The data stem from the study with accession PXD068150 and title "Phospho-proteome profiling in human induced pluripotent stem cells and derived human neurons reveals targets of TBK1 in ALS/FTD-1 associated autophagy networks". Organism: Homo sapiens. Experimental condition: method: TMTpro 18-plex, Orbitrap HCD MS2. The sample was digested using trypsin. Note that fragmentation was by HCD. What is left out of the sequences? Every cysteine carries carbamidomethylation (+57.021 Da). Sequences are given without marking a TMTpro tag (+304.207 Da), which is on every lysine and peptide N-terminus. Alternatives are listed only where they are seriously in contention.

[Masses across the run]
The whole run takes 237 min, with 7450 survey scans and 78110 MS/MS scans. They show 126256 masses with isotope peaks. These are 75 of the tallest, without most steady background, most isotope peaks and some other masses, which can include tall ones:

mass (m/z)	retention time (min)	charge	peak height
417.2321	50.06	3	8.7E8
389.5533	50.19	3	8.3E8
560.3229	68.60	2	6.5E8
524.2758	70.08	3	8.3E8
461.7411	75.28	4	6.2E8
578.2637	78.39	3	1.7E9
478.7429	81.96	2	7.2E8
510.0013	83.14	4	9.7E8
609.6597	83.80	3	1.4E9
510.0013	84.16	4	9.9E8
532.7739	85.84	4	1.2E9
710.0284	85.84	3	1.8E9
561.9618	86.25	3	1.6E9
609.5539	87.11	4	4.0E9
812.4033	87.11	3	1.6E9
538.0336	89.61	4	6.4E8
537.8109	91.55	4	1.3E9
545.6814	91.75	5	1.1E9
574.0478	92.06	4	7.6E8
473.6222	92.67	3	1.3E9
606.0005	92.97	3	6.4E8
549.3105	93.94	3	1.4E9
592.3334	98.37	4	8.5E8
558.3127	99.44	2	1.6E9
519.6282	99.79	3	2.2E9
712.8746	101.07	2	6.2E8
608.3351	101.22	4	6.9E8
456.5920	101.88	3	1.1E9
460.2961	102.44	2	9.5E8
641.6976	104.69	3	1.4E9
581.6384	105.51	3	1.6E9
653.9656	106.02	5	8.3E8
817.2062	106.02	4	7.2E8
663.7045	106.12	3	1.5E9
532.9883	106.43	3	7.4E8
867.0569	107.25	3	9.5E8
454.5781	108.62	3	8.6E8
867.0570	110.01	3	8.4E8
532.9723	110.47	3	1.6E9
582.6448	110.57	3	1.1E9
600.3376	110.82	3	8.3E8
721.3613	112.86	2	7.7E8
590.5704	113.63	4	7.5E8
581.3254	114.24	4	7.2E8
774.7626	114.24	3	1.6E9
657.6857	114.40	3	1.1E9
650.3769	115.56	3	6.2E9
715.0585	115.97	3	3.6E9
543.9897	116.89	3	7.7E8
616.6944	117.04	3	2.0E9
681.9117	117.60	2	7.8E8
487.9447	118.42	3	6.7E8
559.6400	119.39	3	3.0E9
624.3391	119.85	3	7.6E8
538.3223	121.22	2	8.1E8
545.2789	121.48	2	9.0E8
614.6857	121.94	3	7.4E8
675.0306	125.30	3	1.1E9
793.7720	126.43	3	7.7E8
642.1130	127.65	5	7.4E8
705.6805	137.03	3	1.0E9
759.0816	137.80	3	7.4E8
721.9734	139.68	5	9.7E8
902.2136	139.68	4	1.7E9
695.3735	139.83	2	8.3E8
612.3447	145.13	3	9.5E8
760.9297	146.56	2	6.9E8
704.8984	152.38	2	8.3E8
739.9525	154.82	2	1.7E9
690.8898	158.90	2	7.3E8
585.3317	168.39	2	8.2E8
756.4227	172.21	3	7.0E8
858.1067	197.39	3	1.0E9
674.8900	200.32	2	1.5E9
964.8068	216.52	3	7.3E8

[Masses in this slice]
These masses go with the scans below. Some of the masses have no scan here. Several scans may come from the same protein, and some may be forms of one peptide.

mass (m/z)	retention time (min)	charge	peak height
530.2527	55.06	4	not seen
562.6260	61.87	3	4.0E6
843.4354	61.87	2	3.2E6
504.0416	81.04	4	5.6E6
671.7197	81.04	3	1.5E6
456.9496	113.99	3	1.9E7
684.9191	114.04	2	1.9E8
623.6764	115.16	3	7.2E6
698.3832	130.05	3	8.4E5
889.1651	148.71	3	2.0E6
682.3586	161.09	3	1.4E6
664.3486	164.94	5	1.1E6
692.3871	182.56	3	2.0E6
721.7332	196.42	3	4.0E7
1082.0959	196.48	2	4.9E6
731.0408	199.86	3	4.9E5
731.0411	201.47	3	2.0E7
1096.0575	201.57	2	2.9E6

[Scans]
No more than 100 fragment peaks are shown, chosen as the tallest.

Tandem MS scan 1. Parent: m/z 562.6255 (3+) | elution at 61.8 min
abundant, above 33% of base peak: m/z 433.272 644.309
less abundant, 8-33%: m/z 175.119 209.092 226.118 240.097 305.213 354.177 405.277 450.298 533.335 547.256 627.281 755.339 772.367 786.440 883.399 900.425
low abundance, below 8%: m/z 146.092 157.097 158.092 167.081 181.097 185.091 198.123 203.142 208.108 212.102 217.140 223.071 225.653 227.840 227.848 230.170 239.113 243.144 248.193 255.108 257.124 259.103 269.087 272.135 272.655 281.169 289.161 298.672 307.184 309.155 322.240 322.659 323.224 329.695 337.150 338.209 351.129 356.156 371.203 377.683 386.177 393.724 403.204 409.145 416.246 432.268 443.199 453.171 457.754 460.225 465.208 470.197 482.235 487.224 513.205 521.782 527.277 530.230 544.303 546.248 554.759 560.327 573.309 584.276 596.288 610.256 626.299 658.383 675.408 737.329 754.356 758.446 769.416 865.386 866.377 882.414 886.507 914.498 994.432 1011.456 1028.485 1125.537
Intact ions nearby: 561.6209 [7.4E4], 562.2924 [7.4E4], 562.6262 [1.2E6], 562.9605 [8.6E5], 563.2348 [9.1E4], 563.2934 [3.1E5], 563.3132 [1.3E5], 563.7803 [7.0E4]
Best candidate: QQPQQQPSGNNR
Estimated confidence: 99%
Other possibilities: none
Source protein: Nucleoporin NUP42 (NUP42, O15504)
Fragment assignments: 157.097 int PS-CO | 158.092 y1-NH3 | 167.081 int PS-H2O | 175.119 y1 | 185.091 int PS | 198.123 int QP-CO | 226.118 int QP | 257.124 int QQ | 259.103 int SGN | 272.135 y2-NH3 | 289.161 y2 | 305.213 cleaved tag | 322.659 y6++ | 354.177 int QPQ | 356.156 int PSGN | 377.683 y7-H2O++ | 386.177 y3-NH3 | 403.204 y3 | 405.277 a1 | 433.272 b1 | 443.199 y4-NH3 | 460.225 y4 | 470.197 int PSGNN | 482.235 int QPQQ | 530.230 y5-NH3 | 533.335 a2 | 544.303 b2-NH3 | 547.256 y5 | 554.759 y10-NH3++ | 626.299 y6-H2O | 627.281 y6-NH3 | 644.309 y6 | 658.383 b3 | 754.356 y7-H2O | 755.339 y7-NH3 | 758.446 a4 | 769.416 b4-NH3 | 772.367 y7 | 786.440 b4 | 882.414 y8-H2O | 883.399 y8-NH3 | 886.507 a5 | 900.425 y8 | 914.498 b5 | 1011.456 y9-NH3 | 1028.485 y9 | 1125.537 y10

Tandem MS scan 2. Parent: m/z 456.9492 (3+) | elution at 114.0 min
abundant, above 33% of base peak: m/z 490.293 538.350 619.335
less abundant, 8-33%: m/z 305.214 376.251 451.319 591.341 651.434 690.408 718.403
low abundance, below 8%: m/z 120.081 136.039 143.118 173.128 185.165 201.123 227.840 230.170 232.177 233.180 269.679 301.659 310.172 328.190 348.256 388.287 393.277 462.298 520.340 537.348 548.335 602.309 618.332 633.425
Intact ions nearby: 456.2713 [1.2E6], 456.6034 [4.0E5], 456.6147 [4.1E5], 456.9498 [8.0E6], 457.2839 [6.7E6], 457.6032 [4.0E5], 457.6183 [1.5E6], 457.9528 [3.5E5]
Best candidate: ANEVISK
Estimated confidence: 99%
Other possibilities: none
Source protein: T-complex protein 1 subunit theta (CCT8, P50990)
Fragment assignments: 173.128 int IS-CO | 201.123 int IS | 269.679 y2++ | 305.214 cleaved tag | 348.256 a1 | 376.251 b1 | 451.319 y1 | 462.298 a2 | 490.293 b2 | 520.340 y2-H2O | 538.350 y2 | 591.341 a3 | 602.309 b3-NH3 | 619.335 b3 | 633.425 y3-H2O | 651.434 y3 | 690.408 a4 | 718.403 b4

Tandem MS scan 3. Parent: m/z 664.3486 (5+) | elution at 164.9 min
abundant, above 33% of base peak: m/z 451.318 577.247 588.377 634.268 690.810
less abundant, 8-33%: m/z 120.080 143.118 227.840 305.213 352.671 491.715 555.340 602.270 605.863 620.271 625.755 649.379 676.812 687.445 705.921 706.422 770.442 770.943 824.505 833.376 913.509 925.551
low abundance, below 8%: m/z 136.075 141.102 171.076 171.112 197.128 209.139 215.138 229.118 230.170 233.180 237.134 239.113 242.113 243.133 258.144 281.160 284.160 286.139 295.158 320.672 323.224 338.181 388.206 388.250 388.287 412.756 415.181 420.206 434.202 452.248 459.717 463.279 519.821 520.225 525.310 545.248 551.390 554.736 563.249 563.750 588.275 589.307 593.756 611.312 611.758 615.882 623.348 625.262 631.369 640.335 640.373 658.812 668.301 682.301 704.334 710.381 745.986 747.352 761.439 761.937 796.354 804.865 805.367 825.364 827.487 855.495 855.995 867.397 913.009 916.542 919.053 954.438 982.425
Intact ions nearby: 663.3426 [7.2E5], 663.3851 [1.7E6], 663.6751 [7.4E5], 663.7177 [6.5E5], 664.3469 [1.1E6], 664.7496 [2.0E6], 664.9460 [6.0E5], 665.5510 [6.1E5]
Best candidate: M[Oxidation]HDYDGNNLLDGLELSTAITHVHK
Estimated confidence: 99%
Other possibilities: none
Source protein: Multiple coagulation factor deficiency protein 2 (MCFD2, Q8NI22)
Fragment assignments: 136.075 imm(Y) | 143.118 int GL-CO | 171.112 int GL | 197.128 int IT-H2O | 209.139 int HV-CO | 215.138 int IT | 229.118 int LD | 237.134 int HV | 239.113 int TH | 243.133 int LE | 286.139 int LDG | 295.158 b2++ | 305.213 cleaved tag | 338.181 int THV | 352.671 b3++ | 412.756 y4++ | 415.181 int DGLE | 434.202 b4++ | 451.318 y1 | 452.248 b1 | 463.279 y5++ | 491.715 b5++ | 519.821 y6++ | 520.225 b6++ | 525.310 b2-CH4SO | 555.340 y7++ | 577.247 b7++ | 588.377 y2 | 589.307 b2 | 605.863 y8++ | 625.262 b8-H2O++ | 625.755 b8-NH3++ | 634.268 b8++ | 640.335 b3-CH4SO | 640.373 y9-H2O++ | 649.379 y9++ | 682.301 b9-NH3++ | 687.445 y3 | 690.810 b9++ | 704.334 b3 | 705.921 y10++ | 706.422 y10++ isotope | 747.352 b10++ | 761.439 y11-H2O++ | 761.937 y11-H2O++ isotope | 770.442 y11++ | 770.943 y11++ isotope | 796.354 b11-NH3++ | 804.865 b11++ | 805.367 b11++ isotope | 824.505 y4 | 833.376 b12++ | 855.495 y13++ | 855.995 y13++ isotope | 867.397 b4 | 913.009 y14++ | 913.509 y14++ isotope | 925.551 y5 | 954.438 b14++ | 982.425 b5

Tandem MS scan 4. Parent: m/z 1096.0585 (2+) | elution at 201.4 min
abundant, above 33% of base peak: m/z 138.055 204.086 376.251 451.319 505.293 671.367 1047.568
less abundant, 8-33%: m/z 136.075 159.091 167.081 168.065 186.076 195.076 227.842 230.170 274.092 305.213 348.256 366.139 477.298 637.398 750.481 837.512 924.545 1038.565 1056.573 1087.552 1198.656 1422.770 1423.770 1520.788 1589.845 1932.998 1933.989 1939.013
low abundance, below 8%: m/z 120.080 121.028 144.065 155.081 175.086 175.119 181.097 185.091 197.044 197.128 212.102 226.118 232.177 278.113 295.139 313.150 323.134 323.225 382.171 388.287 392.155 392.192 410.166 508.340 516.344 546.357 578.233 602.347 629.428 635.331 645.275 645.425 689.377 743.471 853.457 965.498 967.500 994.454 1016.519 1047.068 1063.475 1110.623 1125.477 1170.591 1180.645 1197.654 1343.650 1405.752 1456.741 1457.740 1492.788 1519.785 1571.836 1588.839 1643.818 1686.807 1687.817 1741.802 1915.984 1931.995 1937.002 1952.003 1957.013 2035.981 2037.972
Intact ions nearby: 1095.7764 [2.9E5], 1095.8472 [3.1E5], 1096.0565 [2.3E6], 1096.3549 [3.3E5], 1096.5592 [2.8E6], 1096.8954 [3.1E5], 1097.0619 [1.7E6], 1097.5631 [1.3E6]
Best candidate: AEPS[Phospho]PQSWSSLWK
Estimated confidence: 99%
Other possibilities: none
Source protein: Nesprin-2 (SYNE2, Q8WXH0)
Fragment assignments: 159.091 imm(W) | 295.139 int PQS-H2O | 305.213 cleaved tag | 313.150 int PQS | 348.256 a1 | 376.251 b1 | 451.319 y1 | 477.298 a2 | 505.293 b2 | 602.347 b3 | 637.398 y2 | 671.367 b4-H3PO4 | 750.481 y3 | 837.512 y4 | 924.545 y5 | 994.454 b6 | 1047.068 precursor-H3PO4++ | 1063.475 b7-H2O | 1110.623 y6 | 1197.654 y7 | 1198.656 y7 isotope | 1343.650 b10-H3PO4 | 1405.752 y9-NH3 | 1422.770 y9 | 1456.741 b11-H3PO4 | 1457.740 b11-H3PO4 isotope | 1588.839 y11-H3PO4 | 1686.807 y11 | 1687.817 y11 isotope

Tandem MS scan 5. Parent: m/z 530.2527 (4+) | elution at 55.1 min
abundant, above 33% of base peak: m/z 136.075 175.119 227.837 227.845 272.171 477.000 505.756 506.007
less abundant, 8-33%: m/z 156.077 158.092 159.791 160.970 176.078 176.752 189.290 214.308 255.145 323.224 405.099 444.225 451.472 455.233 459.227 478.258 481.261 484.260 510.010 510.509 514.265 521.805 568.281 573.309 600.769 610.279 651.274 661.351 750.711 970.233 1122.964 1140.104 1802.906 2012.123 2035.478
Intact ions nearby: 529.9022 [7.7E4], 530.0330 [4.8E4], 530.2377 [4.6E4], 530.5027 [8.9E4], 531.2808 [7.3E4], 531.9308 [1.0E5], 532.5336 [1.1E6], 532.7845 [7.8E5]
Best candidate: unknown

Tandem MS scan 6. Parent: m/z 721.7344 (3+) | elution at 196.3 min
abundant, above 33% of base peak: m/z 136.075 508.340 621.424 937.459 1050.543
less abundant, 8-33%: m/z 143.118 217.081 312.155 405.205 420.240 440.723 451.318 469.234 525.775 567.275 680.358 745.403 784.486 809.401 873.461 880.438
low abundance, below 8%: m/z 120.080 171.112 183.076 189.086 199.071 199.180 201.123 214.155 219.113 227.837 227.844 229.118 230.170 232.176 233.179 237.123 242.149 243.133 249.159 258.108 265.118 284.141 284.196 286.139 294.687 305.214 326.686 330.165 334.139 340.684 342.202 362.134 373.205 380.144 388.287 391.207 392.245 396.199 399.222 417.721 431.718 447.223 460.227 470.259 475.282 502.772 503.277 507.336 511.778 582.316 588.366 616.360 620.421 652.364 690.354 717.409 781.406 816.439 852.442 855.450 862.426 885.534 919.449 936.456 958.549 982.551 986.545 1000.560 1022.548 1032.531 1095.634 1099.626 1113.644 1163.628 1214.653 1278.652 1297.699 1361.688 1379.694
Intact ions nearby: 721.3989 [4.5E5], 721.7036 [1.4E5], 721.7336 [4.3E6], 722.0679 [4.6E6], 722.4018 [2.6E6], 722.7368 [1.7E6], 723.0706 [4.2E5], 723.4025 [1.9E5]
Best candidate: DM[Oxidation]LEAGILDTYLGK
Estimated confidence: 99%
Other possibilities: none
Source protein: T-complex protein 1 subunit theta (CCT8, P50990)
Fragment assignments: 136.075 imm(Y) | 143.118 int GI-CO | 171.112 int GI | 189.086 int DT-CO | 199.071 int DT-H2O | 201.123 int LD-CO | 217.081 int DT | 229.118 int LD | 237.123 int TY-CO | 242.149 int AGI | 243.133 int LE | 258.108 int EAG | 265.118 int TY | 284.196 int GIL | 305.214 cleaved tag | 312.155 int LDT-H2O | 330.165 int LDT | 342.202 int ILD | 362.134 int DTY-H2O | 380.144 int DTY | 392.245 a1 | 399.222 int GILD | 420.240 b1 | 451.318 y1 | 503.277 b2-CH4SO | 508.340 y2 | 567.275 b2 | 616.360 b3-CH4SO | 621.424 y3 | 652.364 a3 | 680.358 b3 | 745.403 b4-CH4SO | 781.406 a4 | 784.486 y4 | 809.401 b4 | 816.439 b5-CH4SO | 852.442 a5 | 862.426 b5-H2O | 873.461 b6-CH4SO | 880.438 b5 | 885.534 y5 | 919.449 b6-H2O | 937.459 b6 | 982.551 y6-H2O | 986.545 b7-CH4SO | 1000.560 y6 | 1022.548 a7 | 1032.531 b7-H2O | 1050.543 b7 | 1095.634 y7-H2O | 1099.626 b8-CH4SO | 1113.644 y7 | 1163.628 b8 | 1214.653 b9-CH4SO | 1278.652 b9 | 1361.688 b10-H2O | 1379.694 b10

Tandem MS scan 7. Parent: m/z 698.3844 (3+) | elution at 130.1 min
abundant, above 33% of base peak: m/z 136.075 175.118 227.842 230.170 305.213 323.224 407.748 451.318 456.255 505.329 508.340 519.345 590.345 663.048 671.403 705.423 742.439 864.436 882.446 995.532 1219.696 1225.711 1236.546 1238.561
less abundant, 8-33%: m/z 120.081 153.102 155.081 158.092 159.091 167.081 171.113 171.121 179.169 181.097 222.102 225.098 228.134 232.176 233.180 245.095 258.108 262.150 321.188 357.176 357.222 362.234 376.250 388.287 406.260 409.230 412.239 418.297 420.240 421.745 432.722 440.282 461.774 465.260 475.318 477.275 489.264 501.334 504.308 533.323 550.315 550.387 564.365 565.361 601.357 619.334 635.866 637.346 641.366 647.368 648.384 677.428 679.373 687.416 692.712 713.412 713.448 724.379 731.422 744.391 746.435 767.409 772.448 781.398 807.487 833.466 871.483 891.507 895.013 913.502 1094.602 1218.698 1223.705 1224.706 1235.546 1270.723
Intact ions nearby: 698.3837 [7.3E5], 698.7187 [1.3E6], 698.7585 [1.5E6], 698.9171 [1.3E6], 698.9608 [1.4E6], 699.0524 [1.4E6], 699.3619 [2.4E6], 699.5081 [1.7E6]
Best candidate: ASSSSGTIVQEAYGK
Estimated confidence: 99%
Other possibilities: none
Source protein: Nesprin-2 (SYNE2, Q8WXH0)
Fragment assignments: 136.075 imm(Y) | 305.213 cleaved tag | 357.176 int VQE | 376.250 b1 | 451.318 y1 | 508.340 y2 | 550.315 b3 | 619.334 b4-H2O | 637.346 b4 | 671.403 y3 | 692.712 precursor-NH3+++ | 724.379 b5 | 742.439 y4 | 781.398 b6 | 864.436 b7-H2O | 871.483 y5 | 882.446 b7 | 995.532 b8 | 1094.602 b9

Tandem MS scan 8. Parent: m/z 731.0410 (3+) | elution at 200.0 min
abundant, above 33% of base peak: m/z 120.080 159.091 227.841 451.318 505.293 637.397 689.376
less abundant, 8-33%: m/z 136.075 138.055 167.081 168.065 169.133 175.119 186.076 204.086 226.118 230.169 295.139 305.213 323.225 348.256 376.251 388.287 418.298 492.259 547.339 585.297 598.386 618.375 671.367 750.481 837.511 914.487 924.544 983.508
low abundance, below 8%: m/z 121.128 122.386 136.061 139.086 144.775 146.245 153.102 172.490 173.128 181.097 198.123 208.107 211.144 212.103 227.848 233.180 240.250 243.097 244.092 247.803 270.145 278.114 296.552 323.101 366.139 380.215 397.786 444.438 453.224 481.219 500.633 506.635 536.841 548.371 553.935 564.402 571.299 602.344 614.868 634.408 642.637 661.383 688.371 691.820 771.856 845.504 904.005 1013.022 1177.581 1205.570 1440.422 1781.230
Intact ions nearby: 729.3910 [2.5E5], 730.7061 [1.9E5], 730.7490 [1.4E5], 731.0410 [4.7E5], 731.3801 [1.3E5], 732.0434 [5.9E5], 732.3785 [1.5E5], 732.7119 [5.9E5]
The same neutral mass as scan 4, at another charge. A modification may sit on another residue here, which would move the fragments between the two sites. Shared peaks include scan 4's b1, b2, b3, y1, y2, y3, y4 and y5.
Best candidate: AEPSPQS[Phospho]WSSLWK
Estimated confidence: 99%
Other possibilities: none
Source protein: Nesprin-2 (SYNE2, Q8WXH0)
Fragment assignments: 159.091 imm(W) | 198.123 int PQ-CO | 226.118 int PQ | 305.213 cleaved tag | 348.256 a1 | 376.251 b1 | 451.318 y1 | 505.293 b2 | 602.344 b3 | 637.397 y2 | 661.383 a4 | 671.367 b4-H2O | 689.376 b4 | 750.481 y3 | 837.511 y4 | 914.487 b6 | 924.544 y5 | 983.508 b7-H3PO4

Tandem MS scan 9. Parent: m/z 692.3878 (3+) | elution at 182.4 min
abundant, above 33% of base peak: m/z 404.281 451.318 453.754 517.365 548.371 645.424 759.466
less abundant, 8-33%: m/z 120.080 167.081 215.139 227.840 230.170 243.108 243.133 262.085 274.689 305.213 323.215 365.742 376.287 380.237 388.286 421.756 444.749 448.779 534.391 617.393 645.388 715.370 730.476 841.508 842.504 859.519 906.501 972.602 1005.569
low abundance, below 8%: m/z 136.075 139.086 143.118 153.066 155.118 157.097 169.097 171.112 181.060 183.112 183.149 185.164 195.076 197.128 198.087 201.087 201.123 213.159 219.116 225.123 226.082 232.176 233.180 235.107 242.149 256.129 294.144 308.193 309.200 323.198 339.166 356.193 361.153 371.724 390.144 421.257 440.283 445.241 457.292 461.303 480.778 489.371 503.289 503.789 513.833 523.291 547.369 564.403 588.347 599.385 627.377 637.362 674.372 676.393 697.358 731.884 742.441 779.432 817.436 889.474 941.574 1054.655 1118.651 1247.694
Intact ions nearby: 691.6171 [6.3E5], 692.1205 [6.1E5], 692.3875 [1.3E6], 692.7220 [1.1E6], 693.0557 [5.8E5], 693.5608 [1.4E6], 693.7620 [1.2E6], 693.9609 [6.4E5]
Best candidate: VLQNM[Oxidation]VLELS[Phospho]PK
Estimated confidence: 99%
Other possibilities: none
Source protein: Nesprin-2 (SYNE2, Q8WXH0)
Fragment assignments: 185.164 int VL-CO | 213.159 int VL | 215.139 int LE-CO | 225.123 int LE-H2O | 242.149 int LQ | 243.108 int QN | 243.133 int LE | 262.085 int NM[Oxidation] | 274.689 y2++ | 305.213 cleaved tag | 309.200 y3-H3PO4++ | 356.193 int LQN | 361.153 int NM[Oxidation]V | 365.742 y4-H3PO4++ | 376.287 a1 | 390.144 int QNM[Oxidation] | 404.281 b1 | 451.318 y1 | 489.371 a2 | 517.365 b2 | 548.371 y2 | 617.393 y3-H3PO4 | 645.424 b3 | 697.358 y3-H2O | 715.370 y3 | 730.476 y4-H3PO4 | 742.441 b4-NH3 | 759.466 b4 | 842.504 b5-CH4SO | 859.519 y5-H3PO4 | 889.474 b5-NH3 | 906.501 b5 | 941.574 b6-CH4SO | 972.602 y6-H3PO4 | 1005.569 b6 | 1054.655 b7-CH4SO | 1118.651 b7 | 1247.694 b8

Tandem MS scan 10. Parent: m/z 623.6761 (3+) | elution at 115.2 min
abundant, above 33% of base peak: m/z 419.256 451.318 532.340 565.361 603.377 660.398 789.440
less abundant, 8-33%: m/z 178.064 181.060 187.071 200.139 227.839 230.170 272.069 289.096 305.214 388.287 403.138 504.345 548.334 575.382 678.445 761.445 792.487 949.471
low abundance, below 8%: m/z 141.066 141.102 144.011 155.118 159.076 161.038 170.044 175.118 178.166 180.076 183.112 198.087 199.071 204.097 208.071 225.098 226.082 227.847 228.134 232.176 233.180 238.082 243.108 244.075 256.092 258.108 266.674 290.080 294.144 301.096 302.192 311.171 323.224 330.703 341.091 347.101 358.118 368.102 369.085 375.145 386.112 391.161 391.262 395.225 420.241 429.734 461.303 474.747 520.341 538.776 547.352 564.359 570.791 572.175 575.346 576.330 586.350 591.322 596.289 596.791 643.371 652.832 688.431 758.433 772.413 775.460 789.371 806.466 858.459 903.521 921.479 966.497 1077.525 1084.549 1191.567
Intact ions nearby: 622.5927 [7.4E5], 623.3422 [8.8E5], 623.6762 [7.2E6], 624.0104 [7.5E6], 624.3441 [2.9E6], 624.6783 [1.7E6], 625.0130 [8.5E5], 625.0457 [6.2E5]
Best candidate: NLAGECQNINK
Estimated confidence: 99%
Other possibilities: none
Source protein: Nesprin-2 (SYNE2, Q8WXH0)
Fragment assignments: 159.076 int GE-CO | 187.071 int GE | 200.139 int NI-CO | 228.134 int NI | 243.108 int QN | 258.108 int AGE | 272.069 int EC-H2O | 289.096 int CQ | 290.080 int EC | 305.214 cleaved tag | 347.101 int GEC | 391.262 a1 | 403.138 int CQN | 419.256 b1 | 451.318 y1 | 504.345 a2 | 532.340 b2 | 547.352 y2-H2O | 548.334 y2-NH3 | 565.361 y2 | 575.382 a3 | 586.350 b3-NH3 | 603.377 b3 | 643.371 b4-NH3 | 660.398 b4 | 678.445 y3 | 761.445 a5 | 772.413 b5-NH3 | 775.460 y4-NH3 | 789.440 b5 | 792.487 y4 | 903.521 y5-NH3 | 921.479 a6 | 949.471 b6 | 1077.525 b7 | 1191.567 b8

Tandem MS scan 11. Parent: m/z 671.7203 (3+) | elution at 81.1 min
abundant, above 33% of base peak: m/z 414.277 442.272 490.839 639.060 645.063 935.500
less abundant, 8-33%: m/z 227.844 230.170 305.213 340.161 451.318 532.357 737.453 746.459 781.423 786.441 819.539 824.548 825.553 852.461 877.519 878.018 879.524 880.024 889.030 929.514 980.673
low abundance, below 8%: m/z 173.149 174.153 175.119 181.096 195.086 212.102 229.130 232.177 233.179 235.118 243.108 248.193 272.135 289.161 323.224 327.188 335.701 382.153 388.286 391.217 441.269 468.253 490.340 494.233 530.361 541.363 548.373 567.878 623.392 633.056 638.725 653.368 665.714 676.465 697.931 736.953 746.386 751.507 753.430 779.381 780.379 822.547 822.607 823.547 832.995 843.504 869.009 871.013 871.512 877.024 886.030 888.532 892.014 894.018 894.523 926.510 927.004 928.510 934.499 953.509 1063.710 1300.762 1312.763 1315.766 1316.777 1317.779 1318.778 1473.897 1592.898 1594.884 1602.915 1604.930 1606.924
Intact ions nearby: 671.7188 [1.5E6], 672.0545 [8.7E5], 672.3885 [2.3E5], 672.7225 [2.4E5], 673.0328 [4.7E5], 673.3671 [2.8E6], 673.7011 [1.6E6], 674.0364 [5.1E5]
Best candidate: HPNQAT[Phospho]PKK
Estimated confidence: 99%
Other possibilities: none
Source protein: Enhancer of mRNA-decapping protein 3 (EDC3, Q96F86)
Fragment assignments: 212.102 int PN | 243.108 int NQ | 305.213 cleaved tag | 327.188 b3++ | 340.161 int PNQ | 391.217 b4++ | 414.277 a1 | 442.272 b1 | 451.318 y1 | 468.253 b6-H3PO4++ | 490.839 y3++ | 530.361 int PK | 532.357 y4-H3PO4++ | 567.878 y5-H3PO4++ | 639.060 precursor-H3PO4+++ | 653.368 b3 | 665.714 precursor-H2O+++ | 737.453 y8-H3PO4++ | 753.430 a4 | 781.423 b4 | 786.441 y8++ | 852.461 b5 | 935.500 b6-H3PO4 | 980.673 y3 | 1063.710 y4-H3PO4 | 1473.897 y8-H3PO4

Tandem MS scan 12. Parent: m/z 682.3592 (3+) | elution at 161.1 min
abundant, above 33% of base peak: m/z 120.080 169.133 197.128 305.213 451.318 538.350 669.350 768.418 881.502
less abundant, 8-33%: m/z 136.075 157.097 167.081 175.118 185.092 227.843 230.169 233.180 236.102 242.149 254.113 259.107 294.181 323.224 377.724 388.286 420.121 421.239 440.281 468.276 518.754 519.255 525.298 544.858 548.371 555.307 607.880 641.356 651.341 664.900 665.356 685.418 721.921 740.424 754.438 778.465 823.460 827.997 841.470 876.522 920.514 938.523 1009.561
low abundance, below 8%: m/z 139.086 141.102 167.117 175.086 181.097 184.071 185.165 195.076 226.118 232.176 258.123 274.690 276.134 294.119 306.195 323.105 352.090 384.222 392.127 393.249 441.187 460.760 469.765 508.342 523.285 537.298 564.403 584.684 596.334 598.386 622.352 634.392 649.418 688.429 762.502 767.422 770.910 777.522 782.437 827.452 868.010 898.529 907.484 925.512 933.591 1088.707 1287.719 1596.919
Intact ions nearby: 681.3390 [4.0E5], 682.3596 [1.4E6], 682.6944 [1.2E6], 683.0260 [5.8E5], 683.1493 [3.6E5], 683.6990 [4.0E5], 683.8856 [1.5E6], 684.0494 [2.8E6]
Best candidate: YSNVIQPSS[Phospho]FSK
Estimated confidence: 95%
Other possibilities: none
Source protein: Nucleoporin NUP42 (NUP42, O15504)
Fragment assignments: 120.080 imm(F) | 136.075 imm(Y) | 157.097 int PS-CO | 167.081 int PS-H2O | 185.092 int PS | 226.118 int QP | 242.149 int IQ | 305.213 cleaved tag | 352.090 int PSS[Phospho] | 377.724 y4-H3PO4++ | 421.239 y5-H3PO4++ | 440.281 a1 | 451.318 y1 | 468.276 b1 | 469.765 y6-H3PO4++ | 518.754 y6++ | 519.255 y6++ isotope | 537.298 b2-H2O | 538.350 y2 | 555.307 b2 | 641.356 a3 | 651.341 b3-H2O | 669.350 b3 | 685.418 y3 | 740.424 a4 | 754.438 y4-H3PO4 | 768.418 b4 | 841.470 y5-H3PO4 | 881.502 b5 | 938.523 y6-H3PO4 | 1009.561 b6

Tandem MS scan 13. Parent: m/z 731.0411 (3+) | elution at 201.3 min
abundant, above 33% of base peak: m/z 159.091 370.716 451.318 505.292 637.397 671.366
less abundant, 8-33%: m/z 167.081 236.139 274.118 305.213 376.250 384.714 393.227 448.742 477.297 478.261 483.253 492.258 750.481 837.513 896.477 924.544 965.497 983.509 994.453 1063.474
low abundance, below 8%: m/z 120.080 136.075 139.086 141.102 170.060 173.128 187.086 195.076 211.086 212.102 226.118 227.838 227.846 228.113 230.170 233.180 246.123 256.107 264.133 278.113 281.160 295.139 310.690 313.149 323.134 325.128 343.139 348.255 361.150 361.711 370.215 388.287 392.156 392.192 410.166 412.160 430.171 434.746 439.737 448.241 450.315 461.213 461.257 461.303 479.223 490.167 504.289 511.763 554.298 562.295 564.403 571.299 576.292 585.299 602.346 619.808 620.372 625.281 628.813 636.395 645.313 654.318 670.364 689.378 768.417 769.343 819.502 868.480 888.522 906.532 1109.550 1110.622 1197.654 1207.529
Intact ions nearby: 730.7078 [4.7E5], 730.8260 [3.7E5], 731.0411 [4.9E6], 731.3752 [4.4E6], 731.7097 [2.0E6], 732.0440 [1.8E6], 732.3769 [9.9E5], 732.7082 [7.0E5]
The same precursor as scan 8. A modification may sit on another residue here, which would move the fragments between the two sites. The peaks in common include that scan's b1, b2, b3, y1, y2, y3, y4 and y5.
Best candidate: AEPS[Phospho]PQSWSSLWK
Estimated confidence: 99%
Other possibilities: none
Source protein: Nesprin-2 (SYNE2, Q8WXH0)
Fragment assignments: 159.091 imm(W) | 226.118 int PQ | 246.123 int SW-CO | 256.107 int SW-H2O | 274.118 int SW | 295.139 int PQS-H2O | 305.213 cleaved tag | 310.690 y2-NH3++ | 313.149 int PQS | 343.139 int SWS-H2O | 348.255 a1 | 361.150 int SWS | 376.250 b1 | 451.318 y1 | 477.297 a2 | 490.167 int PS[Phospho]PQ | 505.292 b2 | 602.346 b3 | 620.372 y2-NH3 | 637.397 y2 | 671.366 b4-H3PO4 | 750.481 y3 | 768.417 b5-H3PO4 | 769.343 b4 | 819.502 y4-H2O | 837.513 y4 | 896.477 b6-H3PO4 | 906.532 y5-H2O | 924.544 y5 | 983.509 b7-H3PO4 | 994.453 b6 | 1063.474 b7-H2O | 1110.622 y6 | 1197.654 y7

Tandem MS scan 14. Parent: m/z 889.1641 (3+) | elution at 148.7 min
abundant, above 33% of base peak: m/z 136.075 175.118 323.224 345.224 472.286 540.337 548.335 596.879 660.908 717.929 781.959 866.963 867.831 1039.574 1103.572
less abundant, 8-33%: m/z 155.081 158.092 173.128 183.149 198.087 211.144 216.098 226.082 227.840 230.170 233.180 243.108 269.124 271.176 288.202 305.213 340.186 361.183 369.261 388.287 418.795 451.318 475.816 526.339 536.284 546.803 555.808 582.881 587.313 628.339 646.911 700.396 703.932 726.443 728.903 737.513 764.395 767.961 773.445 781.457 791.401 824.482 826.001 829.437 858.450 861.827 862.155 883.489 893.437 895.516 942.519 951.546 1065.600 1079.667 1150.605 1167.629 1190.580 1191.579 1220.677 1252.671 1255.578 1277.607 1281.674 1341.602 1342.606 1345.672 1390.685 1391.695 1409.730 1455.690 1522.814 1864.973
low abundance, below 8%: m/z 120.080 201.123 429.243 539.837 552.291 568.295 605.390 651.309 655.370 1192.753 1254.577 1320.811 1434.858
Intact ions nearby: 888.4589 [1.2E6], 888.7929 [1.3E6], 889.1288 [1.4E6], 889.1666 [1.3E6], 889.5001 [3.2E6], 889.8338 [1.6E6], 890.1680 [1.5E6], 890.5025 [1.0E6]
Best candidate: KVNELQNQPLELDTM[Oxidation]LR
Estimated confidence: 99%
Other possibilities: none
Source protein: Nesprin-2 (SYNE2, Q8WXH0)
Fragment assignments: 158.092 y1-NH3 | 175.118 y1 | 271.176 y2-NH3 | 288.202 y2 | 305.213 cleaved tag | 340.186 int PLE | 369.261 b1++ | 418.795 b2++ | 472.286 y4-CH4SO | 475.816 b3++ | 536.284 y4 | 540.337 b4++ | 552.291 y9++ | 568.295 int PLELD | 587.313 y5-CH4SO | 596.879 b5++ | 651.309 y5 | 660.908 b6++ | 700.396 y6-CH4SO | 717.929 b7++ | 737.513 b1 | 764.395 y6 | 773.445 b8-NH3++ | 781.959 b8++ | 829.437 y7-CH4SO | 867.831 precursor-CH4SO+++ | 883.489 precursor-NH3+++ | 893.437 y7 | 942.519 y8-CH4SO | 951.546 b11++ | 1039.574 y9-CH4SO | 1065.600 b13++ | 1079.667 b4 | 1103.572 y9 | 1167.629 y10-CH4SO | 1192.753 b5 | 1281.674 y11-CH4SO | 1320.811 b6 | 1345.672 y11 | 1409.730 y12-CH4SO | 1434.858 b7 | 1522.814 y13-CH4SO | 1864.973 y16-CH4SO

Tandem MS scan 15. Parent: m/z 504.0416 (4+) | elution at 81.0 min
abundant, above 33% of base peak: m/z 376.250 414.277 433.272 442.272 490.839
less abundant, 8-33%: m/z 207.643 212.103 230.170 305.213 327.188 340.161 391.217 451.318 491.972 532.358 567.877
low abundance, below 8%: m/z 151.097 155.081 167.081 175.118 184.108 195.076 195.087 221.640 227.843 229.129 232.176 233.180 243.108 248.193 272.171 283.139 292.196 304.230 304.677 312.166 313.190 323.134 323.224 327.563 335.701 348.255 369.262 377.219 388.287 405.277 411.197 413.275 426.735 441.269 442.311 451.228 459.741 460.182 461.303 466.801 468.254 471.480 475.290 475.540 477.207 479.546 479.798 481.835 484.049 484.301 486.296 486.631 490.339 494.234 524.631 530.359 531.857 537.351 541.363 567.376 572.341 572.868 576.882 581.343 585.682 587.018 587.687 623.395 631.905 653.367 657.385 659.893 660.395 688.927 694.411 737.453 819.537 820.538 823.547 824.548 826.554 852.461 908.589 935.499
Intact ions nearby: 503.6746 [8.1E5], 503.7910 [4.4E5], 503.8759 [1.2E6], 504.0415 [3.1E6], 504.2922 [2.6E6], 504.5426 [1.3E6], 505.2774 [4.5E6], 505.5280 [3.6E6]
The same neutral mass as scan 11, in a different charge state and at about the same time. The peaks in common include that scan's b1, b3, b3++, b4++, b5, y1 and y3++.
Best candidate: HPNQAT[Phospho]PKK
Estimated confidence: 99%
Other possibilities: none
Source protein: Enhancer of mRNA-decapping protein 3 (EDC3, Q96F86)
Fragment assignments: 221.640 b1++ | 305.213 cleaved tag | 327.188 b3++ | 327.563 y3+++ | 340.161 int PNQ | 391.217 b4++ | 411.197 int PNQA | 414.277 a1 | 426.735 b5++ | 442.272 b1 | 442.311 y2++ | 451.318 y1 | 468.254 b6-H3PO4++ | 479.546 precursor-H3PO4++++ | 479.798 precursor-H3PO4++++ isotope | 490.839 y3++ | 524.631 y8+++ | 532.358 y4-H3PO4++ | 567.877 y5-H3PO4++ | 572.341 y4-H2O++ | 581.343 y4++ | 631.905 y6-H3PO4++ | 653.367 b3 | 688.927 y7-H3PO4++ | 737.453 y8-H3PO4++ | 852.461 b5 | 935.499 b6-H3PO4

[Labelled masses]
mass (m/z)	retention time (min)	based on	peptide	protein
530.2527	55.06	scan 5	unknown	-
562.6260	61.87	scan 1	QQPQQQPSGNNR	NUP42
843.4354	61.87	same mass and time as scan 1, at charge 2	QQPQQQPSGNNR	NUP42
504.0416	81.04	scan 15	HPNQAT[Phospho]PKK	EDC3
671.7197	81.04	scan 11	HPNQAT[Phospho]PKK	EDC3
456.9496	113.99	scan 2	ANEVISK	CCT8
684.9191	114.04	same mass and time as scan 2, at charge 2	ANEVISK	CCT8
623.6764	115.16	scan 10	NLAGECQNINK	SYNE2
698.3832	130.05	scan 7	ASSSSGTIVQEAYGK	SYNE2
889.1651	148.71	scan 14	KVNELQNQPLELDTM[Oxidation]LR	SYNE2
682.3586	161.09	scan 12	YSNVIQPSS[Phospho]FSK	NUP42
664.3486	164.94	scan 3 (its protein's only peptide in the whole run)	M[Oxidation]HDYDGNNLLDGLELSTAITHVHK	MCFD2 (rests on one peptide)
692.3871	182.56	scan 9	VLQNM[Oxidation]VLELS[Phospho]PK	SYNE2
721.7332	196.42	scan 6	DM[Oxidation]LEAGILDTYLGK	CCT8
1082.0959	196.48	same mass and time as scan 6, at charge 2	DM[Oxidation]LEAGILDTYLGK	CCT8
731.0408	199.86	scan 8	AEPSPQS[Phospho]WSSLWK	SYNE2
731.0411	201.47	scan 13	AEPS[Phospho]PQSWSSLWK	SYNE2
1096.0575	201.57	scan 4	AEPS[Phospho]PQSWSSLWK	SYNE2

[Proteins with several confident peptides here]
- Scans 1 and 12: 2 peptides of Nucleoporin NUP42 (NUP42, O15504). These scans cover residues 33-44 and 54-65 of its 423 residues.
- Scans 2 and 6: 2 peptides of T-complex protein 1 subunit theta (CCT8, P50990). These scans cover residues 460-466 and 491-504 of its 548 residues.
- Scans 4, 7, 8, 9, 10, 13 and 14: 5 peptides of Nesprin-2 (SYNE2, Q8WXH0). These scans cover residues 548-558, 2435-2451, 3136-3147, 4133-4145 and 4155-4169 of its 6885 residues.